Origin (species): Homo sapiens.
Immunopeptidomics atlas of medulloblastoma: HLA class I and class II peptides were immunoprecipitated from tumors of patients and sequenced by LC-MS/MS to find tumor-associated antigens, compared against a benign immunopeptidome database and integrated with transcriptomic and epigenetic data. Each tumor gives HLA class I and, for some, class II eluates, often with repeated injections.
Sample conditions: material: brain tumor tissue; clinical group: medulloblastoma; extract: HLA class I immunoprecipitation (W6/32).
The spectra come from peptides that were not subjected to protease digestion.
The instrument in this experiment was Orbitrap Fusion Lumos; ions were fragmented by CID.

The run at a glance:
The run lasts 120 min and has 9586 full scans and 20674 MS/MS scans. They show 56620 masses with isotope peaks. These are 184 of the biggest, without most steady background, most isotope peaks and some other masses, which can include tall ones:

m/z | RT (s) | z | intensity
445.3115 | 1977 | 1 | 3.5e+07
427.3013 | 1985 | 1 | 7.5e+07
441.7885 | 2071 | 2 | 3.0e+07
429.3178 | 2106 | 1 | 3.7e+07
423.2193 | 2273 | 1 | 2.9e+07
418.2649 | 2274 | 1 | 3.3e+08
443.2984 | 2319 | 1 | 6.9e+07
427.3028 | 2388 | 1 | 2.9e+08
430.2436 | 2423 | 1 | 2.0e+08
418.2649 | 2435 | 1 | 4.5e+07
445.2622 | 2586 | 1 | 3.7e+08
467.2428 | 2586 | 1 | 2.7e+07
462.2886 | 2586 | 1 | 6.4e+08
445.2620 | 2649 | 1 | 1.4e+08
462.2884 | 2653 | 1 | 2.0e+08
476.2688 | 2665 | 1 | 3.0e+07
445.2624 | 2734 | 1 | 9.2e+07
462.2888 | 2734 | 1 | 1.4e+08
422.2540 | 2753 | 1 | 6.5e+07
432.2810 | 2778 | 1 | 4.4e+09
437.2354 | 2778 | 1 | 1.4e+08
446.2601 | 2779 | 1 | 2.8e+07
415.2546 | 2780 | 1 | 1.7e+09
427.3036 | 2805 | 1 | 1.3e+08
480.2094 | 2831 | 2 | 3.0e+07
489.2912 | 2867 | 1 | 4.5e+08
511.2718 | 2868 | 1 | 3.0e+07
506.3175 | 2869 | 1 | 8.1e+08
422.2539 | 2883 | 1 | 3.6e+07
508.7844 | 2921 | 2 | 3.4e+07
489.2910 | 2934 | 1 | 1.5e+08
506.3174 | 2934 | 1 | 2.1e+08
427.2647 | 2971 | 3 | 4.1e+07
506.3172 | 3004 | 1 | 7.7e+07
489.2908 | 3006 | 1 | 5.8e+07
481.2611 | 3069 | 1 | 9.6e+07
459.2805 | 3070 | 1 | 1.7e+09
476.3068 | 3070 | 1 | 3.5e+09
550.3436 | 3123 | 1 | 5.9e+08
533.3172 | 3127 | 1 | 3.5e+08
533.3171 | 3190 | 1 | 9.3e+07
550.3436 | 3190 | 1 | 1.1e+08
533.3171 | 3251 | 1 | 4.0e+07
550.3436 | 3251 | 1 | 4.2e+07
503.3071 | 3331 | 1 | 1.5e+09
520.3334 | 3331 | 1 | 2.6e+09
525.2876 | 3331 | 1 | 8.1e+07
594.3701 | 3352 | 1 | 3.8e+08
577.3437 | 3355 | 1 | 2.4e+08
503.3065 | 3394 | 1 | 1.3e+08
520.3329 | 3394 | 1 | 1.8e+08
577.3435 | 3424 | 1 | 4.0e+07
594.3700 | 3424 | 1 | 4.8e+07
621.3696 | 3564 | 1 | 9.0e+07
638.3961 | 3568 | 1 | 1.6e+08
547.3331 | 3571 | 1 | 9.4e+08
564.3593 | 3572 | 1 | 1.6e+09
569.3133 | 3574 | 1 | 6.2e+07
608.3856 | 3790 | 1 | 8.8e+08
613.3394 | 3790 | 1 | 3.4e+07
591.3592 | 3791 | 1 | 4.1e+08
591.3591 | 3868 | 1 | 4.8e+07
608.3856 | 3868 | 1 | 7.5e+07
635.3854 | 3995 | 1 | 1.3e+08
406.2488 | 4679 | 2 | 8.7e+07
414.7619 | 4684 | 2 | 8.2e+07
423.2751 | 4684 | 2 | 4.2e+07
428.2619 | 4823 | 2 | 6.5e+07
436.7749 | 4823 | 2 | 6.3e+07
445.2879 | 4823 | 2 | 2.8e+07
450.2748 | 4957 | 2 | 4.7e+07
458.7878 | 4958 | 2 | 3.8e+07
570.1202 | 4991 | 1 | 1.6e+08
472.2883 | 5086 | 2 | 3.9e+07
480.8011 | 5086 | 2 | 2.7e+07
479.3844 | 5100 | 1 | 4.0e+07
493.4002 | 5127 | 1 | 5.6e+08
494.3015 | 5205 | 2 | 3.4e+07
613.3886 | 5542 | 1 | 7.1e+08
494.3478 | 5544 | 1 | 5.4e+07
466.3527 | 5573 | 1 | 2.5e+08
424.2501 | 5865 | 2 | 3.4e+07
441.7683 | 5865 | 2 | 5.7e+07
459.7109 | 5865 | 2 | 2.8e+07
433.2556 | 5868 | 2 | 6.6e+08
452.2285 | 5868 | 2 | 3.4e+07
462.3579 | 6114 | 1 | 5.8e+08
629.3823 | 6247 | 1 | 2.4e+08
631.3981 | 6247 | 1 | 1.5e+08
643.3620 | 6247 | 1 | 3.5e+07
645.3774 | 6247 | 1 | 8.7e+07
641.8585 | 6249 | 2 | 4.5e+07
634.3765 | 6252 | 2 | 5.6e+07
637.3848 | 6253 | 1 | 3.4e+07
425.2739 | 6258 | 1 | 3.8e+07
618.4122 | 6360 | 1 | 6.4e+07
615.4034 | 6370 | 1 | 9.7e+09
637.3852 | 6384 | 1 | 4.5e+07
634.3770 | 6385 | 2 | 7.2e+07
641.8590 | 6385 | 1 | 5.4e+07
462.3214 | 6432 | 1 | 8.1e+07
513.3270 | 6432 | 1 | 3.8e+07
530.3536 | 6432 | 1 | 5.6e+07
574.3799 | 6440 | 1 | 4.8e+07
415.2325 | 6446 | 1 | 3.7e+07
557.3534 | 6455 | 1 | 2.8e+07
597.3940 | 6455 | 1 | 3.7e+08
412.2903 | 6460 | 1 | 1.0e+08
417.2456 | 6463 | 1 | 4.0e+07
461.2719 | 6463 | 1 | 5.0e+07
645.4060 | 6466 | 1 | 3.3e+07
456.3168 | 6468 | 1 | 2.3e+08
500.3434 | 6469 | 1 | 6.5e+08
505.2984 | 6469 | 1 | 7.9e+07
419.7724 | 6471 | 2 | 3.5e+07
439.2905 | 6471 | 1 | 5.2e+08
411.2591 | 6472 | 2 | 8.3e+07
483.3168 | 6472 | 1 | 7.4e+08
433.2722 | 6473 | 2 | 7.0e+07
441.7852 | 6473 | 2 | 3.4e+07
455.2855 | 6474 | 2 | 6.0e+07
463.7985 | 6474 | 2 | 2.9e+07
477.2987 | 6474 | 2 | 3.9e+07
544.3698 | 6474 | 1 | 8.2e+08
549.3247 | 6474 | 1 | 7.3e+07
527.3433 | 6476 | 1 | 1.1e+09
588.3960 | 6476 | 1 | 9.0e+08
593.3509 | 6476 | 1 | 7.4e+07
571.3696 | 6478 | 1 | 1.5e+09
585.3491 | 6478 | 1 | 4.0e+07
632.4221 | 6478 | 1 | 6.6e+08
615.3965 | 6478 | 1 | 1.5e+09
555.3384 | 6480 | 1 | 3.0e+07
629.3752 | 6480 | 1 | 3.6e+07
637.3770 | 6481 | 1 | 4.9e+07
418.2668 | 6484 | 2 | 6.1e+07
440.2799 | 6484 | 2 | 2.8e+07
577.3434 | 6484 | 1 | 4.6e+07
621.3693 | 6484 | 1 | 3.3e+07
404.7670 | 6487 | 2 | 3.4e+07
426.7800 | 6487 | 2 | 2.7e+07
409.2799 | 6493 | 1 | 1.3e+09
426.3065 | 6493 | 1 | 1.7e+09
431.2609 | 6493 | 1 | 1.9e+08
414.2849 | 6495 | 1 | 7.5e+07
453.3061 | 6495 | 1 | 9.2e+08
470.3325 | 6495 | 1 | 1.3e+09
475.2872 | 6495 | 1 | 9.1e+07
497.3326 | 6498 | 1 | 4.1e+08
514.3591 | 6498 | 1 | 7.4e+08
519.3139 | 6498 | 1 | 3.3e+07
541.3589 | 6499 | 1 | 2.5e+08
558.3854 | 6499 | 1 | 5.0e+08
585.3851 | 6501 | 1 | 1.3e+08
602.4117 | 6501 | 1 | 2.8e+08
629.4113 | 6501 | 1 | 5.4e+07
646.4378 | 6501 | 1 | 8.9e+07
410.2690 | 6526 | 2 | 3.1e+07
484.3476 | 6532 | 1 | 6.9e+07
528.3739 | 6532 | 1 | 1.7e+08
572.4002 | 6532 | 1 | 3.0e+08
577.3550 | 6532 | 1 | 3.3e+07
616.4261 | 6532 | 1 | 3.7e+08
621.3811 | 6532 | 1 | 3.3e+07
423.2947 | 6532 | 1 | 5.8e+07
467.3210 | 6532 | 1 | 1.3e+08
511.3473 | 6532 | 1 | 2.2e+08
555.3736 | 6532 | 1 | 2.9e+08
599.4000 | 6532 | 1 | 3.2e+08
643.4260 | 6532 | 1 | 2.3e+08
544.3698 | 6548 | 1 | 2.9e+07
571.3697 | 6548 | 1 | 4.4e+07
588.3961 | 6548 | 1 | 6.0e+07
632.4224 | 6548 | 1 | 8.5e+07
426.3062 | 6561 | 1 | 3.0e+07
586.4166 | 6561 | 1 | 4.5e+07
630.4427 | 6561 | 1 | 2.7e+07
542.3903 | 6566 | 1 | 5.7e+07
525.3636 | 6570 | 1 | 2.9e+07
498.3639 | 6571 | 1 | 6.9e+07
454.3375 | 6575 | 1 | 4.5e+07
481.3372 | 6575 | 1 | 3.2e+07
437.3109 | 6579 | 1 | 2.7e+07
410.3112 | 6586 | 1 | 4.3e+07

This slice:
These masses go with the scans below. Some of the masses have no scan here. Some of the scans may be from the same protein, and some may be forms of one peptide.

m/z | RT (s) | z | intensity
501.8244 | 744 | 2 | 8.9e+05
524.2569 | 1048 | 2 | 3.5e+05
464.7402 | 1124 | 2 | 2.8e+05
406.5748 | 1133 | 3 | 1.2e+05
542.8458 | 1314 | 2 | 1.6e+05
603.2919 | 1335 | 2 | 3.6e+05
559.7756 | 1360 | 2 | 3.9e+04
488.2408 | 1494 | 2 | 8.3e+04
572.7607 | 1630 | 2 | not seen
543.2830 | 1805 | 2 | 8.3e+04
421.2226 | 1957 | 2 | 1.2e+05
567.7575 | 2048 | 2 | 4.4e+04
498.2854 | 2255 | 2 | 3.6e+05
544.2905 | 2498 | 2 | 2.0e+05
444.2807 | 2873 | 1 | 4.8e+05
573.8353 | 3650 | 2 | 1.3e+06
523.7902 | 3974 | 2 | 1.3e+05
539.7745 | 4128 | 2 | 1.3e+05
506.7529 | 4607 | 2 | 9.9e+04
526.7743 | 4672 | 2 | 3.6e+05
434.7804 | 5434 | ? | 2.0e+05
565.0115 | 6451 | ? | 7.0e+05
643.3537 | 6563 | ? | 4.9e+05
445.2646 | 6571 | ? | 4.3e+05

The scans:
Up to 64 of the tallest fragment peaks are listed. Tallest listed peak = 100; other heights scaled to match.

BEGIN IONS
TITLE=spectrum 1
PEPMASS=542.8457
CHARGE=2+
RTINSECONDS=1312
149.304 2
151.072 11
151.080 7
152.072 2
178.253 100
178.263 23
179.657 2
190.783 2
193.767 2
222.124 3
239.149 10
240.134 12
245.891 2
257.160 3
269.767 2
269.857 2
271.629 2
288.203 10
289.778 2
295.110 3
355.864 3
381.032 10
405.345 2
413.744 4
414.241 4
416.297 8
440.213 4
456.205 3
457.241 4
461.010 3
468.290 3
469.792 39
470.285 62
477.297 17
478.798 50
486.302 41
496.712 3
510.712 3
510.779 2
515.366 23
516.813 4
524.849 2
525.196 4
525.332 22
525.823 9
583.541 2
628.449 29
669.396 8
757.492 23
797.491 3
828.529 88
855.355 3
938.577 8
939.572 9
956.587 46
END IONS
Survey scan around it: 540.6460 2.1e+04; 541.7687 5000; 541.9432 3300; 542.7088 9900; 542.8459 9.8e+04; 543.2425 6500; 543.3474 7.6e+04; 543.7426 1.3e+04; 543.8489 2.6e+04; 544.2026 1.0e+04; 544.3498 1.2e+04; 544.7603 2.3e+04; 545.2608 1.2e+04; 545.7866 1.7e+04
Top hit: KQAEIVKRL [99%]
What each peak is:
b2-H2O 239.15
b2-NH3 240.13
b2 257.16
y2 288.20
y3 416.30
b4-NH3 440.21
b4 457.24
b8-H2O++ 468.29
y8-H2O++ 469.79
y8-NH3++ 470.29
b8++ 477.30
y8++ 478.80
y4 515.37
y5 628.45
b6 669.40
y6 757.49
b7 797.49
y7 828.53
y8-H2O 938.58
y8-H2O M+1 939.57
y8 956.59

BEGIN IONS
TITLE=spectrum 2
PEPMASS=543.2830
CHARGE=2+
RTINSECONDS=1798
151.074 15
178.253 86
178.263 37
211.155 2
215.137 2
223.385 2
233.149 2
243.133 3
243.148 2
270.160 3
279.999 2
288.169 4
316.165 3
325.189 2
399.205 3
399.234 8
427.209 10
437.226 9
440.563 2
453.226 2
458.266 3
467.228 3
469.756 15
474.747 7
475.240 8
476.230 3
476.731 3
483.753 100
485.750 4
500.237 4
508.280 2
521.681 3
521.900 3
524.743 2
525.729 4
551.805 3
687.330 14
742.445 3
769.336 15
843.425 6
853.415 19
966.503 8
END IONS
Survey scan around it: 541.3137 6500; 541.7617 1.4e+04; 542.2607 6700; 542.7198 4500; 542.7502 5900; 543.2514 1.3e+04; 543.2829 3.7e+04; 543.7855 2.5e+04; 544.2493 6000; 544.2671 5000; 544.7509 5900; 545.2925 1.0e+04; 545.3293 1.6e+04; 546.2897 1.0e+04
Top hit: LERPGGNEIT [99%]
What each peak is:
a2 215.14
y2 233.15
b2 243.13
b3 399.23
b8++ 427.21
b9-H2O++ 474.75
b9-NH3++ 475.24
y4 476.23
b9++ 483.75
y7 687.33
y8 843.43
b8 853.42
b9 966.50

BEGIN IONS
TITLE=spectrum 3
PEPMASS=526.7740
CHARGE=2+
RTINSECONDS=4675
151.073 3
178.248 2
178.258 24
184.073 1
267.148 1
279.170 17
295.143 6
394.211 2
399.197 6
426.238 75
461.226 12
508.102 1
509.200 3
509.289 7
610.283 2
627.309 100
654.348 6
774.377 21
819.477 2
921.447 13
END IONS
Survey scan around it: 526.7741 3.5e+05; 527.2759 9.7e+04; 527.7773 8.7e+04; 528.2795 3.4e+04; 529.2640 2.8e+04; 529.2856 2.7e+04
Top hit: AQAQEVFFL [99%]
What each peak is:
internal-FF-CO 267.15
y2 279.17
internal-FF 295.14
internal-VFF 394.21
b4 399.20
y3 426.24
b6-NH3 610.28
b6 627.31
y5 654.35
b7 774.38
b8 921.45

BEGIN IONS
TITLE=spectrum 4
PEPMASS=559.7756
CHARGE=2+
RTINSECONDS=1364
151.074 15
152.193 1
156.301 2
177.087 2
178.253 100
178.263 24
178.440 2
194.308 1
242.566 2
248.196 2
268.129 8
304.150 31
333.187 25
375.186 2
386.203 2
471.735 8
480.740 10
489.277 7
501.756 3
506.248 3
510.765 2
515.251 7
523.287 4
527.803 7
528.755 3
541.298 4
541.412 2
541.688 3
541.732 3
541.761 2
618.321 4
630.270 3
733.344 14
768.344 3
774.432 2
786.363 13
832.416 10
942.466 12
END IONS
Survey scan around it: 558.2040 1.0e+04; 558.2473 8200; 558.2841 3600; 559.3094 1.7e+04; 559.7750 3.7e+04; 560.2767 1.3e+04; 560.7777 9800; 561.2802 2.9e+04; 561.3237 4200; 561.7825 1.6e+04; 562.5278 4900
Top hit: GTQVDEGVRSA [99%]
What each peak is:
y2 177.09
y3 333.19
b4 386.20
b9++ 471.74
y9++ 480.74
y5 489.28
b10-H2O++ 506.25
b10++ 515.25
y6 618.32
b6 630.27
y7 733.34
b8-H2O 768.34
b8 786.36
y8 832.42
b9 942.47

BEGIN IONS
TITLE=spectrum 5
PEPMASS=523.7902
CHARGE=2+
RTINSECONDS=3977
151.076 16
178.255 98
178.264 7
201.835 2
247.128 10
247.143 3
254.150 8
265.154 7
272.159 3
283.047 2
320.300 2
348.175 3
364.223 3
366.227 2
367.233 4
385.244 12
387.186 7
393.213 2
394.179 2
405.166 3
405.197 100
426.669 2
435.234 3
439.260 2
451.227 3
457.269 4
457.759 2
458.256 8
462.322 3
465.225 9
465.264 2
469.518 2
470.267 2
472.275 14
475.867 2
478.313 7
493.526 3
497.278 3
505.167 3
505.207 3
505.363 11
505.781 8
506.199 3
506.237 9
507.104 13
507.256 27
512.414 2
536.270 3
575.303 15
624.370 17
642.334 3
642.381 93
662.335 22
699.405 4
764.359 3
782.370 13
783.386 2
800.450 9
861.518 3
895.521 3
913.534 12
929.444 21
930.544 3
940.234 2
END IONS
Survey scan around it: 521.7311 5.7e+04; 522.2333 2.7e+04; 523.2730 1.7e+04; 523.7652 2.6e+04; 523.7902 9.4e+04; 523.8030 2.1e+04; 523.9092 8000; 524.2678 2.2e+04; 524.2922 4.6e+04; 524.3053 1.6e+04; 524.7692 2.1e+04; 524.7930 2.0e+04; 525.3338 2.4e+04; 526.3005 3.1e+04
Top hit: LGTLSGIGTLD [99%]
What each peak is:
y2 247.13
b3-H2O 254.15
b3 272.16
y3 348.18
b4-H2O 367.23
b4 385.24
y4-H2O 387.19
y4 405.20
b5 472.28
y6 575.30
b7-H2O 624.37
b7 642.38
y7 662.34
b8 699.41
b9 800.45
b10-H2O 895.52
b10 913.53

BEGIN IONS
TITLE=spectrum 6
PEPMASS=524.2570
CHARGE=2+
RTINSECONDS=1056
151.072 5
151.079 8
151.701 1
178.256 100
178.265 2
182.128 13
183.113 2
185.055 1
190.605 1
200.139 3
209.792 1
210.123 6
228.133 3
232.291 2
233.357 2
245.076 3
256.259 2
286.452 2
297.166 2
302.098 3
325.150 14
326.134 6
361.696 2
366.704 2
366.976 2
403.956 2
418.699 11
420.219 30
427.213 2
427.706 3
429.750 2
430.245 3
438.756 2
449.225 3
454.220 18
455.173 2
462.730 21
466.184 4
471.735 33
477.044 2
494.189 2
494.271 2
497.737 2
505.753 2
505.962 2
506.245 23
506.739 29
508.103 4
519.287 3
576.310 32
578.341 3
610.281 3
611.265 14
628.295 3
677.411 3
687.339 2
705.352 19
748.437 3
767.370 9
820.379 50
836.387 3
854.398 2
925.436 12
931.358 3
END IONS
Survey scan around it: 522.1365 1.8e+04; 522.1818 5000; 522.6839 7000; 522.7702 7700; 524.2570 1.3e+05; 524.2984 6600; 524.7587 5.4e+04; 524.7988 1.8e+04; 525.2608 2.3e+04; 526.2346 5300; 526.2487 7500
Top hit: QVDEGVRSAS [99%]
What each peak is:
a2 200.14
b2-H2O 210.12
b2 228.13
internal-DE 245.08
internal-DEG 302.10
b3-H2O 325.15
b3-NH3 326.13
y4 420.22
b8-H2O++ 427.21
b8-NH3++ 427.71
b4-NH3 455.17
b9-H2O++ 462.73
b9++ 471.74
y5 519.29
y6 576.31
b6-H2O 610.28
b6-NH3 611.27
b6 628.30
y7-H2O 687.34
y7 705.35
b7-NH3 767.37
y8 820.38
b8-NH3 854.40
b9-NH3 925.44

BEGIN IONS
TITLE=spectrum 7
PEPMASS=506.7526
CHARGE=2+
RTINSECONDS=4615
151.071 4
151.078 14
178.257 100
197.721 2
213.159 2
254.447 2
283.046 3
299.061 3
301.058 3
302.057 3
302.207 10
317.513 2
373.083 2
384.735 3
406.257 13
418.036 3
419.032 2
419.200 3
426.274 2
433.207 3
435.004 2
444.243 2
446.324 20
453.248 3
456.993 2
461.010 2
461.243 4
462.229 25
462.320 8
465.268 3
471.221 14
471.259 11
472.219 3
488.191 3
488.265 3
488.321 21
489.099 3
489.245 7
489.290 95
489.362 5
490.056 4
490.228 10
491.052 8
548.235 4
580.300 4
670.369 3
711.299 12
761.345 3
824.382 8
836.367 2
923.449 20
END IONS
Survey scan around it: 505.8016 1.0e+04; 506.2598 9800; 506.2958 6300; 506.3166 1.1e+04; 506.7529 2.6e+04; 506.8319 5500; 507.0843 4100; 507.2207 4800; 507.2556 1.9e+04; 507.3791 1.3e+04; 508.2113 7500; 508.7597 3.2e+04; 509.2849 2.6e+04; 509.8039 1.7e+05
Top hit: GEVFDYLVA [90%]
What each peak is:
y3 302.21
b4 433.21
y4 465.27
b5 548.24
y5 580.30
b6 711.30
b7 824.38
b8 923.45

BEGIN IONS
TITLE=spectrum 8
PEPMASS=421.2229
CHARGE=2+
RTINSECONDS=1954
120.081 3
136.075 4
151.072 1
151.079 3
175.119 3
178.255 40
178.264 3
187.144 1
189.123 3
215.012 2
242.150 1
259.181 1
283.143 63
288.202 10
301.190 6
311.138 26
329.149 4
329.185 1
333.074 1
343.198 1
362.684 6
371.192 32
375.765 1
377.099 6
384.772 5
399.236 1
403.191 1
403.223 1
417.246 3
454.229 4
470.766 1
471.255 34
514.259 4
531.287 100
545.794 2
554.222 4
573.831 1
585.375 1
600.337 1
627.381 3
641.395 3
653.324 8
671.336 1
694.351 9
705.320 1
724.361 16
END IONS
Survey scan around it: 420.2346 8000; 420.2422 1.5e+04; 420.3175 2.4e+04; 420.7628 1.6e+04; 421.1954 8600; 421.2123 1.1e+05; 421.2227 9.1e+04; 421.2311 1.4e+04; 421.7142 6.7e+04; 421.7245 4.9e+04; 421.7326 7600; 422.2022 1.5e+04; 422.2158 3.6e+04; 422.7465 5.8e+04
Top hit: AVAEPANAV [98%]
What each peak is:
y2 189.12
b3 242.15
a4 343.20
b4 371.19
y5-NH3 454.23
y5 471.26
b7 653.32
y7 671.34
b8 724.36

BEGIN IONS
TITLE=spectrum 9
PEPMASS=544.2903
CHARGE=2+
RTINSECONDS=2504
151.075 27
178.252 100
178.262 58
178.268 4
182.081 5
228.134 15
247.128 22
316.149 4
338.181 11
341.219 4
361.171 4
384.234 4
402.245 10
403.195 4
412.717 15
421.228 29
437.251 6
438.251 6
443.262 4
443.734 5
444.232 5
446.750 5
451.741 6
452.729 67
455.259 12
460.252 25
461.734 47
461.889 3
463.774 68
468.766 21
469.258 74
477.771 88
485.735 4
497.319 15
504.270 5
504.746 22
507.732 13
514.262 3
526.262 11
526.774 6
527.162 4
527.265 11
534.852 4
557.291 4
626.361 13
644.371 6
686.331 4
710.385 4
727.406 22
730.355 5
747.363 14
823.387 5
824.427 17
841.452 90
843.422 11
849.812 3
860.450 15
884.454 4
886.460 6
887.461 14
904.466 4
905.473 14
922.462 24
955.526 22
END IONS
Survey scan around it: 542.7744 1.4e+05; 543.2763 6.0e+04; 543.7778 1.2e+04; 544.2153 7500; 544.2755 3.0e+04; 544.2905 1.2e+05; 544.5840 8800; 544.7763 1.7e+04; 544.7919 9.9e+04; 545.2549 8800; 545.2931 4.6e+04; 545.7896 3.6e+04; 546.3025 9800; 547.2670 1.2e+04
Top hit: LNLRETNLD [99%]
What each peak is:
b2 228.13
y2 247.13
b3 341.22
y3 361.17
internal-NLR 384.23
b7-NH3++ 412.72
b7++ 421.23
b8-H2O++ 468.77
b8-NH3++ 469.26
b8++ 477.77
b4 497.32
b5 626.36
b6-NH3 710.39
b6 727.41
y6 747.36
b7-NH3 824.43
b7 841.45
y7-NH3 843.42
y7 860.45

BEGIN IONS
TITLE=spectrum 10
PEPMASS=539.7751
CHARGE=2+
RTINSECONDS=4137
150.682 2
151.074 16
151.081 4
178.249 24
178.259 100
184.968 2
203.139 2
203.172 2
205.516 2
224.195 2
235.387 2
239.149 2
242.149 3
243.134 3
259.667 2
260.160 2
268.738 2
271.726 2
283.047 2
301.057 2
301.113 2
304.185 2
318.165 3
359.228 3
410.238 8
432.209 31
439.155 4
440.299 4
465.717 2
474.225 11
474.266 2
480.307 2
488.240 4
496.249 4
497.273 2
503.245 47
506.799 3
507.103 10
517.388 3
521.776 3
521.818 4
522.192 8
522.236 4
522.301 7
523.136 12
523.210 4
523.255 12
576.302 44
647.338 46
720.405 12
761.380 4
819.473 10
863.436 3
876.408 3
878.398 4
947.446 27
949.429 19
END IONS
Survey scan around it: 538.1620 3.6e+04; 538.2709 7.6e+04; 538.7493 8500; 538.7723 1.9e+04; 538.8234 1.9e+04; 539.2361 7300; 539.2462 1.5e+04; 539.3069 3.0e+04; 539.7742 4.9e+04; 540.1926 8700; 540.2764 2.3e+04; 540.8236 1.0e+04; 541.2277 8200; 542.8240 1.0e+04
Top hit: FISDIANDAL [99%]
What each peak is:
y2 203.14
internal-AND 301.11
y3 318.17
y4 432.21
y5 503.25
b5 576.30
b6 647.34
b7 761.38
b8 876.41
b9 947.45

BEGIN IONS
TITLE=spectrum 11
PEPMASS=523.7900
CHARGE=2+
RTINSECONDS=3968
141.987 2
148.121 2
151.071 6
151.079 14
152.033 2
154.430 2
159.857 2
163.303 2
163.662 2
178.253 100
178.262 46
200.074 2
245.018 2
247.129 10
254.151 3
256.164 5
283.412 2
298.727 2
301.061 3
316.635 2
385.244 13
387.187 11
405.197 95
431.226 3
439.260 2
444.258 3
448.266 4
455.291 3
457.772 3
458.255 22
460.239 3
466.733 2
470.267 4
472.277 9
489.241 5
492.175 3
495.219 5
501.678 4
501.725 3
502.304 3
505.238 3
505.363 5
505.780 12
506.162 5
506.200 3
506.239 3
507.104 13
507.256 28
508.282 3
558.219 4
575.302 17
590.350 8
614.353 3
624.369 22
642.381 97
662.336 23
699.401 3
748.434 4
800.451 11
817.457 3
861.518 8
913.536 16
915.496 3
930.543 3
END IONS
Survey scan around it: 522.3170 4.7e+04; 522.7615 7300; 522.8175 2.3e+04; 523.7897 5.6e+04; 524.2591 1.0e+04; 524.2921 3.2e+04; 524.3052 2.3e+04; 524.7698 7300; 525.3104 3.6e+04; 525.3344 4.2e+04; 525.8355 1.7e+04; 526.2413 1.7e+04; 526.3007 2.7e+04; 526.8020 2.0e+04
The same precursor as scan 5 and at about the same time. Shared peaks include scan 5's b7, b8, b9, b10, y2, y4, y6 and y7.
Top hit: LGTLSGIGTLD [99%]
What each peak is:
y2 247.13
b3-H2O 254.15
b4 385.24
y4-H2O 387.19
y4 405.20
b5 472.28
y6 575.30
b7-H2O 624.37
b7 642.38
y7 662.34
b8 699.40
b9 800.45
b10 913.54

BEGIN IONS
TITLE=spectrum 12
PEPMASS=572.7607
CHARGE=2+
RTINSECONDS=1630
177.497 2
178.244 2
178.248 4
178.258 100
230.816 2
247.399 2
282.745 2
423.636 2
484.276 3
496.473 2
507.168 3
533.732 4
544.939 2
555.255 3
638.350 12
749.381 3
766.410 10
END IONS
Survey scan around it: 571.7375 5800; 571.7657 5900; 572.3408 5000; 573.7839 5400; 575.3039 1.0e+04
Top hit: no reliable match

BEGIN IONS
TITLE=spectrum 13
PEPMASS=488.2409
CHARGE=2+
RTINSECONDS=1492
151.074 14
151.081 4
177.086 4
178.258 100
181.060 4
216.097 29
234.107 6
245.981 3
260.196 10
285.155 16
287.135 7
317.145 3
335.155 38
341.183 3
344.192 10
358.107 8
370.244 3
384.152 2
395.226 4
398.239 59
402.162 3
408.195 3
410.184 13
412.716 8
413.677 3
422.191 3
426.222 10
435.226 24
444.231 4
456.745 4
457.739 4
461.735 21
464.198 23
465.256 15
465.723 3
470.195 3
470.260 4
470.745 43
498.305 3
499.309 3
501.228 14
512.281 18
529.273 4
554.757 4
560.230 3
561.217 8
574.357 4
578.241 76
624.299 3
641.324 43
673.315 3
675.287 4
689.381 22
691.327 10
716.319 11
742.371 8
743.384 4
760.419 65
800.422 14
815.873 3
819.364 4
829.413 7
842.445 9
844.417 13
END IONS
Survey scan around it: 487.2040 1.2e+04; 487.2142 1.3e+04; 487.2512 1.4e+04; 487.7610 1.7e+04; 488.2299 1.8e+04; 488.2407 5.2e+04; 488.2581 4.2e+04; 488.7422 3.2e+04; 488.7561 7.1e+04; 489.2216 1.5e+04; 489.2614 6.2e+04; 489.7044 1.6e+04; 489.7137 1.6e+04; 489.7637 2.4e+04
Top hit: GQVINETSQ [99%]
What each peak is:
y2-H2O 216.10
y2 234.11
b3 285.16
y3-H2O 317.15
y3 335.16
a4 370.24
b4 398.24
y4 464.20
b5 512.28
y5-H2O 560.23
y5-NH3 561.22
y5 578.24
b6-NH3 624.30
b6 641.32
y6-H2O 673.32
y6 691.33
b7 742.37
Likely also present: SQADVSQKL, 2+, precursor 488.26. Ions: y2 260.20, b3 287.14, b4 402.16, b5 501.23, y5 574.36, y6 689.38, b7 716.32, y7 760.42, b8 844.42

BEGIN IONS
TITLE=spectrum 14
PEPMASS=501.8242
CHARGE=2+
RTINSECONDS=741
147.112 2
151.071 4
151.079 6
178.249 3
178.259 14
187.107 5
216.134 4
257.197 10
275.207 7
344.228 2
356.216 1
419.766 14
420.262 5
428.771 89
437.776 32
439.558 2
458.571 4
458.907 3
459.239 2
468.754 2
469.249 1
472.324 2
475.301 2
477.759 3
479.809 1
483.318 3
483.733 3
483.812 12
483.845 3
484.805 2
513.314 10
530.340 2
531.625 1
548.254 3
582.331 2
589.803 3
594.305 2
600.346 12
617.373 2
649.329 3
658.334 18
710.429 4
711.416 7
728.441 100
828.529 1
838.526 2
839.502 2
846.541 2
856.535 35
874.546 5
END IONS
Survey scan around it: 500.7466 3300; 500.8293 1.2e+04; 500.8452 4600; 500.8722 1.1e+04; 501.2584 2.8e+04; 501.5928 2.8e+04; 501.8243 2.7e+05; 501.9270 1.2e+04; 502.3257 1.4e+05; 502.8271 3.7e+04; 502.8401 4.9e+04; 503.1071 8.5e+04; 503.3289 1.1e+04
Top hit: RTVGVSKKK [99%]
What each peak is:
y1 147.11
internal-VS 187.11
internal-SK 216.13
y2-H2O 257.20
y2 275.21
internal-SKK 344.23
b8-H2O++ 419.77
b8-NH3++ 420.26
b8++ 428.77
y4-H2O 472.32
b5 513.31
b6-H2O 582.33
b6 600.35
b7-H2O 710.43
b7-NH3 711.42
b7 728.44
y8-H2O 828.53
b8-H2O 838.53
b8-NH3 839.50
y8 846.54
b8 856.54

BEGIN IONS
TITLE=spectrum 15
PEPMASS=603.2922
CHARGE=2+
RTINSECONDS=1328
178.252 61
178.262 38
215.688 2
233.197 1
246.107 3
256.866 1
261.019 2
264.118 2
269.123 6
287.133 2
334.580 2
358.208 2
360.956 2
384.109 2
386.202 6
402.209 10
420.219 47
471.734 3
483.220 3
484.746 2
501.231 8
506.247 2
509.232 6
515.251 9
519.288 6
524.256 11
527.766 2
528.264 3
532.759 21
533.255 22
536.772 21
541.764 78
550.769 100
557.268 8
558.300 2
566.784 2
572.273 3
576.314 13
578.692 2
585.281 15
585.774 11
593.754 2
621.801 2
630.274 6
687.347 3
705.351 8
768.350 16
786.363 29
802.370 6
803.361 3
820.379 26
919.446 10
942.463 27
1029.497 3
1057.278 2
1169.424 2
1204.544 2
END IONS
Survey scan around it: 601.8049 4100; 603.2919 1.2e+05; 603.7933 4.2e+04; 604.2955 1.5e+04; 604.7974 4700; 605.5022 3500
Relative to scan 4, the neutral mass is about 87.03 Da heavier. Recurring here: scan 4's b4, b6, b8, b9, b9++ and b10++. Moved by the same mass: that scan's y2 to 264.12 (y3 here), y3 to 420.22 (y4 here), y5 to 576.31 (y6 here), y6 to 705.35 (y7 here), y7 to 820.38 (y8 here).
Top hit: GTQVDEGVRSAS [99%]
What each peak is:
y3-H2O 246.11
y3 264.12
b3-H2O 269.12
b3 287.13
a4 358.21
b4 386.20
y4-H2O 402.21
y4 420.22
b9++ 471.73
b5-H2O 483.22
b5 501.23
b10-H2O++ 506.25
b10++ 515.25
y5 519.29
y10++ 524.26
b11-H2O++ 541.76
b11++ 550.77
y6-H2O 558.30
y6 576.31
b6 630.27
y7-H2O 687.35
y7 705.35
b8-H2O 768.35
b8 786.36
y8-H2O 802.37
y8 820.38
y9 919.45
b9 942.46
b10 1029.50

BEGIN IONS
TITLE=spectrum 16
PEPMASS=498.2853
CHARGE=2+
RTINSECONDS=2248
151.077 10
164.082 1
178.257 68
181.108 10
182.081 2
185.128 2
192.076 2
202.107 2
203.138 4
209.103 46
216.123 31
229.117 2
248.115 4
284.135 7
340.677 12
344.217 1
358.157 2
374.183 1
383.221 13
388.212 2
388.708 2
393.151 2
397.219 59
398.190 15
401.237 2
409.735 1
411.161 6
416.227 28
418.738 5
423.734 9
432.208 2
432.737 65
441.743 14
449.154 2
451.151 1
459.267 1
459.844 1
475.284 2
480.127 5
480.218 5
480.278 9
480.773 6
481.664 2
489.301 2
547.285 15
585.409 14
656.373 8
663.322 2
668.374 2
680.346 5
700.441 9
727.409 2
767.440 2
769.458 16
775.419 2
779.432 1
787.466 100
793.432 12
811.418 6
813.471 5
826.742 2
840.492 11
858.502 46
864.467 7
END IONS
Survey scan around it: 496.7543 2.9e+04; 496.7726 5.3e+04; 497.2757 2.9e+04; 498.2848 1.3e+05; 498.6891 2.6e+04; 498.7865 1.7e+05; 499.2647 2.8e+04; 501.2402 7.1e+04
Top hit: HASDRIIAL [99%]
What each peak is:
a2 181.11
y2-H2O 185.13
y2 203.14
b2 209.10
b5++ 284.14
b6++ 340.68
b7-H2O++ 388.21
b7-NH3++ 388.71
b4-H2O 393.15
b7++ 397.22
b4 411.16
b8-H2O++ 423.73
b8++ 432.74
y5 585.41
b6-NH3 663.32
b6 680.35
y7-H2O 769.46
b7-H2O 775.42
y7 787.47
b7 793.43
y8-H2O 840.49
y8 858.50
b8 864.47

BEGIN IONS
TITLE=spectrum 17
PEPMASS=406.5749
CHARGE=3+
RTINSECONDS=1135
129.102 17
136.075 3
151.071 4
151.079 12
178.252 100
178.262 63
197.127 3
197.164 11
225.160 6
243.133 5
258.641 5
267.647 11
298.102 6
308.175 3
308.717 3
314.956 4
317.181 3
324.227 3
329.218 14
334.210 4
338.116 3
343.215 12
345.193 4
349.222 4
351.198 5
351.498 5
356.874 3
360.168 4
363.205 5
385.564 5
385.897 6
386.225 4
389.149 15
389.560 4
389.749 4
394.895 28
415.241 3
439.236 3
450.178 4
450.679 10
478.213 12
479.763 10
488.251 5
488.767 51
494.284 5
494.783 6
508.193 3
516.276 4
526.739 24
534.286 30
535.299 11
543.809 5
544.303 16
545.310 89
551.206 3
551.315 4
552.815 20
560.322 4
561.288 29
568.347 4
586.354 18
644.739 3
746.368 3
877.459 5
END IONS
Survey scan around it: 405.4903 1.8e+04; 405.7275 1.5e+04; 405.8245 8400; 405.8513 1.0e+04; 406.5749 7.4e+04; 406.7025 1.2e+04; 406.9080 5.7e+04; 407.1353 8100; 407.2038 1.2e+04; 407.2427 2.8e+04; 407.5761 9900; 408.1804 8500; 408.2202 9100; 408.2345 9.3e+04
Top hit: KLVTSKGDKEL [99%]
What each peak is:
b2-NH3 225.16
y2-H2O 243.13
internal-TSK 317.18
b3-NH3 324.23
b6++ 329.22
y6++ 345.19
b8++ 415.24
y8++ 439.24
y9-H2O++ 479.76
y9++ 488.77
b10-NH3++ 535.30
b10++ 543.81
y10++ 545.31
y5 561.29
y8 877.46

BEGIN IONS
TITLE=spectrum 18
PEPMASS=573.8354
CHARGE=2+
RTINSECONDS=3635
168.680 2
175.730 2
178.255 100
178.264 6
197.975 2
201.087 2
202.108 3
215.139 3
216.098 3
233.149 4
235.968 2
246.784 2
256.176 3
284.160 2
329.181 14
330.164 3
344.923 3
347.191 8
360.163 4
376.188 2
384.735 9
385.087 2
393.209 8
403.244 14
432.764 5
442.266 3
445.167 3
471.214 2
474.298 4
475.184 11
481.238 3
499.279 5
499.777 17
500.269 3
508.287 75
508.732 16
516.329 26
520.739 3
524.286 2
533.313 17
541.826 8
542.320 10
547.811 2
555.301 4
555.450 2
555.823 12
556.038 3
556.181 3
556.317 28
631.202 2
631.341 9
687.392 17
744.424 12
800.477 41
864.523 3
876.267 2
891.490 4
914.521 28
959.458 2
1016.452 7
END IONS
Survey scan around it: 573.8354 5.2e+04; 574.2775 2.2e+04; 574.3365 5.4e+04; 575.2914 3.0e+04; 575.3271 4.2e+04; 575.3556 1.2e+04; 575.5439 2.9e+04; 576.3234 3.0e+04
Top hit: RVFIGNLNTL [99%]
What each peak is:
y2-H2O 215.14
internal-NT 216.10
y2 233.15
b2 256.18
y3-H2O 329.18
y3-NH3 330.16
y3 347.19
b3 403.24
y4-H2O 442.27
b9-H2O++ 499.28
b9-NH3++ 499.78
b9++ 508.29
b4 516.33
b5-NH3 556.32
y6 631.34
b6 687.39
y7 744.42
b7 800.48
y8 891.49
b8 914.52

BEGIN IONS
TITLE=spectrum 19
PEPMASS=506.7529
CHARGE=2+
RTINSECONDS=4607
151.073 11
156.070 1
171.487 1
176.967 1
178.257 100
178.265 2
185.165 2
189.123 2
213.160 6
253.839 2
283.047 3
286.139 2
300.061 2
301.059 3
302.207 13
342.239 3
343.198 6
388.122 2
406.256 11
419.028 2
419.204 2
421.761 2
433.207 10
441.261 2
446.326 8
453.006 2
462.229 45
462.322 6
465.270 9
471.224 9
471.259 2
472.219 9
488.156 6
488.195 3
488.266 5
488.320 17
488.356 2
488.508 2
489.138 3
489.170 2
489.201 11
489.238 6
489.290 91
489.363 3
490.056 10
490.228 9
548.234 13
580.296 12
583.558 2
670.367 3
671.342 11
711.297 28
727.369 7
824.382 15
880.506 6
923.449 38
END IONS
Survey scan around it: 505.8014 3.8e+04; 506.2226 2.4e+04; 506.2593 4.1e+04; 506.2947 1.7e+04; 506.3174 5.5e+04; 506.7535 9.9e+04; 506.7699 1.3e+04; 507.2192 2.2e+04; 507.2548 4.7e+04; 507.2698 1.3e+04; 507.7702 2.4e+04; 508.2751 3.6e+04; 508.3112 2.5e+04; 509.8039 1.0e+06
Same precursor as scan 7 and at about the same time. Recurring here: scan 7's b4, b5, b6, b7, b8, y3, y4 and y5.
Top hit: GEVFDYLVA [99%]
What each peak is:
y2 189.12
b3 286.14
y3 302.21
b4 433.21
y4 465.27
b5 548.23
y5 580.30
b6 711.30
y6 727.37
b7 824.38
b8 923.45

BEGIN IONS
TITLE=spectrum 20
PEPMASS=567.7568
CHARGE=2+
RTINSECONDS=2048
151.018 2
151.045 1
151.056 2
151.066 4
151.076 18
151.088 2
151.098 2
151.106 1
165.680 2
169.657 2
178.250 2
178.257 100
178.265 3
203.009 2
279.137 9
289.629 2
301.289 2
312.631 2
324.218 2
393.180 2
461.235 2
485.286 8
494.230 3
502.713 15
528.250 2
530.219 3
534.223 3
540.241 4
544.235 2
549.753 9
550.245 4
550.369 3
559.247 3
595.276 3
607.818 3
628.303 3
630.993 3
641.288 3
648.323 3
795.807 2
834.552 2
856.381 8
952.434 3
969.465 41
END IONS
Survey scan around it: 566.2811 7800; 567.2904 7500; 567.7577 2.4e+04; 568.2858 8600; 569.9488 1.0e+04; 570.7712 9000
Top hit: DSHSLTTNIM[Oxidation] [99%]
What each peak is:
y2 279.14
y3 393.18
y4 494.23
b5 540.24
p-NH3++ 559.25
y5 595.28
b6 641.29
b8 856.38
b9-NH3 952.43
b9 969.47

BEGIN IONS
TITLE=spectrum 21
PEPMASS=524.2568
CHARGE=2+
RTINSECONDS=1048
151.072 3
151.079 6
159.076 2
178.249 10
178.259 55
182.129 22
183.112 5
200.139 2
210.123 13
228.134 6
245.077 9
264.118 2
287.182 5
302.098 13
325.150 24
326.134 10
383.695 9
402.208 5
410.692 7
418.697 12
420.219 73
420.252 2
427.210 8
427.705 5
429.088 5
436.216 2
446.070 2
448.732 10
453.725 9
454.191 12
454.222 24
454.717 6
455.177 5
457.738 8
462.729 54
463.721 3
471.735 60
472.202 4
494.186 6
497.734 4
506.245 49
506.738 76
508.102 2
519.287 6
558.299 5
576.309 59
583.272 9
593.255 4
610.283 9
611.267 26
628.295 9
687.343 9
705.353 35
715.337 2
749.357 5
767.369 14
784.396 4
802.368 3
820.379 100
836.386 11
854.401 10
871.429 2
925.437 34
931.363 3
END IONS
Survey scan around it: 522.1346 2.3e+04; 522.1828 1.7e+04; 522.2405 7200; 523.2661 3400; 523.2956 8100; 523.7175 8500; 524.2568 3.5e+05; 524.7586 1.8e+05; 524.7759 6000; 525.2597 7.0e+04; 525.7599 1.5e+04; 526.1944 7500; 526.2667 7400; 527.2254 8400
Same precursor as scan 6 and at about the same time. The peaks in common include that scan's b2, b6, b9++, y4, y5, y6, y7 and y8.
Top hit: QVDEGVRSAS [99%]
What each peak is:
y2-H2O 159.08
a2 200.14
b2-H2O 210.12
b2 228.13
internal-DE 245.08
y3 264.12
internal-DEG 302.10
b3-H2O 325.15
b3-NH3 326.13
b7-H2O++ 383.70
y4-H2O 402.21
y8++ 410.69
y4 420.22
b8-H2O++ 427.21
b8-NH3++ 427.71
b8++ 436.22
b4-H2O 454.19
b4-NH3 455.18
b9-H2O++ 462.73
b9++ 471.74
b4 472.20
y5 519.29
y6-H2O 558.30
y6 576.31
b6-H2O 610.28
b6-NH3 611.27
b6 628.30
y7-H2O 687.34
y7 705.35
b7-NH3 767.37
b7 784.40
y8-H2O 802.37
y8 820.38
b8-NH3 854.40
b8 871.43
b9-NH3 925.44

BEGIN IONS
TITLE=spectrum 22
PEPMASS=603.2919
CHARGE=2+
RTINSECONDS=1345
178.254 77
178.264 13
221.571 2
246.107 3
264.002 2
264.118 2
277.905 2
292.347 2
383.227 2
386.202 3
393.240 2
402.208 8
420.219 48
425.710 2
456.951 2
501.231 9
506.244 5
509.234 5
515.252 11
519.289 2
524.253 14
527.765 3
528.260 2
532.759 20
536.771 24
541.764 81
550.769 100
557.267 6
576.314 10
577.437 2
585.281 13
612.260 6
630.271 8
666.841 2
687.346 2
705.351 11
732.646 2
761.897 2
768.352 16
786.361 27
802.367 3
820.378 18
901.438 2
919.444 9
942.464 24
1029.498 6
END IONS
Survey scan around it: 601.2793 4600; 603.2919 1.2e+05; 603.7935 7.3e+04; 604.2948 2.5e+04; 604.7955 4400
The same precursor as scan 15 and at about the same time. Shared peaks include scan 15's y3, y4, y5, y6, y7, y8, y9 and y10++.
Top hit: GTQVDEGVRSAS [99%]
What each peak is:
y3-H2O 246.11
y3 264.12
b4 386.20
y4-H2O 402.21
y4 420.22
b5 501.23
b10-H2O++ 506.24
b10++ 515.25
y5 519.29
y10++ 524.25
b11-H2O++ 541.76
b11++ 550.77
y6 576.31
b6-H2O 612.26
b6 630.27
y7-H2O 687.35
y7 705.35
b8-H2O 768.35
b8 786.36
y8-H2O 802.37
y8 820.38
y9-H2O 901.44
y9 919.44
b9 942.46
b10 1029.50

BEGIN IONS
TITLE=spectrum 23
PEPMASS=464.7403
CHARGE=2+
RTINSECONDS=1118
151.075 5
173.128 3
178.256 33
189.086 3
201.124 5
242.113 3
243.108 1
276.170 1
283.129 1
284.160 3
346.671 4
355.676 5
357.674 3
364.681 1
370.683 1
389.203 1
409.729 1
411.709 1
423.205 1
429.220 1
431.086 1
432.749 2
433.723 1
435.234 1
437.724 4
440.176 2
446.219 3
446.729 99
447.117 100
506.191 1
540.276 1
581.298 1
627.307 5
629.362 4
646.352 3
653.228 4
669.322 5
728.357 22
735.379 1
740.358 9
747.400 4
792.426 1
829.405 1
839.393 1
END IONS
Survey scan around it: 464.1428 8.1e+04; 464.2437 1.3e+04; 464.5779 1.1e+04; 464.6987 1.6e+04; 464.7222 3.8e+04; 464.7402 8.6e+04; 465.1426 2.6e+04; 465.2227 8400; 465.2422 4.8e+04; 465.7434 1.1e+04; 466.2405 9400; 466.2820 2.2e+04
Top hit: VTTSTRTY [99%]
What each peak is:
a2 173.13
b2 201.12
y2 283.13
b3-H2O 284.16
y6-H2O++ 355.68
y6++ 364.68
b4 389.20
y4 540.28
y5 627.31
b6 646.35
y6 728.36
b7 747.40
y7 829.41

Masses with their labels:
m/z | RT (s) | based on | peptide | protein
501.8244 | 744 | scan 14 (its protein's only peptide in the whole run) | RTVGVSKKK | RPS18 (rests on one peptide)
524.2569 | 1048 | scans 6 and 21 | QVDEGVRSAS | DPYSL3
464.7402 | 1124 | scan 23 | VTTSTRTY | VIM
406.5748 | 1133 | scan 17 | KLVTSKGDKEL | FGA
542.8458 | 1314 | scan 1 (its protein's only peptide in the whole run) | KQAEIVKRL | TLE2 (or a close relative) (rests on one peptide)
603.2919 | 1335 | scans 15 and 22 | GTQVDEGVRSAS | DPYSL3
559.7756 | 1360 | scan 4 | GTQVDEGVRSA | DPYSL3
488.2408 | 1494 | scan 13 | GQVINETSQ | VIM
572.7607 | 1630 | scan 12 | unknown | -
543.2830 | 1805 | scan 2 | LERPGGNEIT | FGA
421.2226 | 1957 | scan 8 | AVAEPANAV | RNF213
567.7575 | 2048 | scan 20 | DSHSLTTNIM[Oxidation] | FGA
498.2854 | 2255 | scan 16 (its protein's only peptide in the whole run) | HASDRIIAL | TKT (rests on one peptide)
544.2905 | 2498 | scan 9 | LNLRETNLD | VIM
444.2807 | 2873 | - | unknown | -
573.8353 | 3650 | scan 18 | RVFIGNLNTL | HNRNPC (or a close relative)
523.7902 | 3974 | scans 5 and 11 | LGTLSGIGTLD | FGA
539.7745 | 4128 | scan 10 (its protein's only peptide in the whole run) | FISDIANDAL | TAF10 (rests on one peptide)
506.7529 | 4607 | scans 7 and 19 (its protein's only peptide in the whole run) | GEVFDYLVA | MARK1 (or a close relative) (rests on one peptide)
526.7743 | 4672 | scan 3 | AQAQEVFFL | PDCD6IP
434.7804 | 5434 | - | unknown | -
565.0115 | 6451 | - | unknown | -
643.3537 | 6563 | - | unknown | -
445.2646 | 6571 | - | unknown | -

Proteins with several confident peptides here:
- Scans 2, 5, 11, 17 and 20: 4 peptides of Fibrinogen alpha chain (FGA, P02671). These scans cover residues 101-110, 261-270, 432-442 and 497-507 of its 866 residues.
- Scans 4, 6, 15, 21 and 22: 3 peptides of Dihydropyrimidinase-related protein 3 (DPYSL3, Q14195). These scans cover residues 542-553 of its 570 residues.
- Scans 9, 13 and 23: 3 peptides of Vimentin (VIM, P08670). These scans cover residues 31-38, 421-429 and 452-460 of its 466 residues.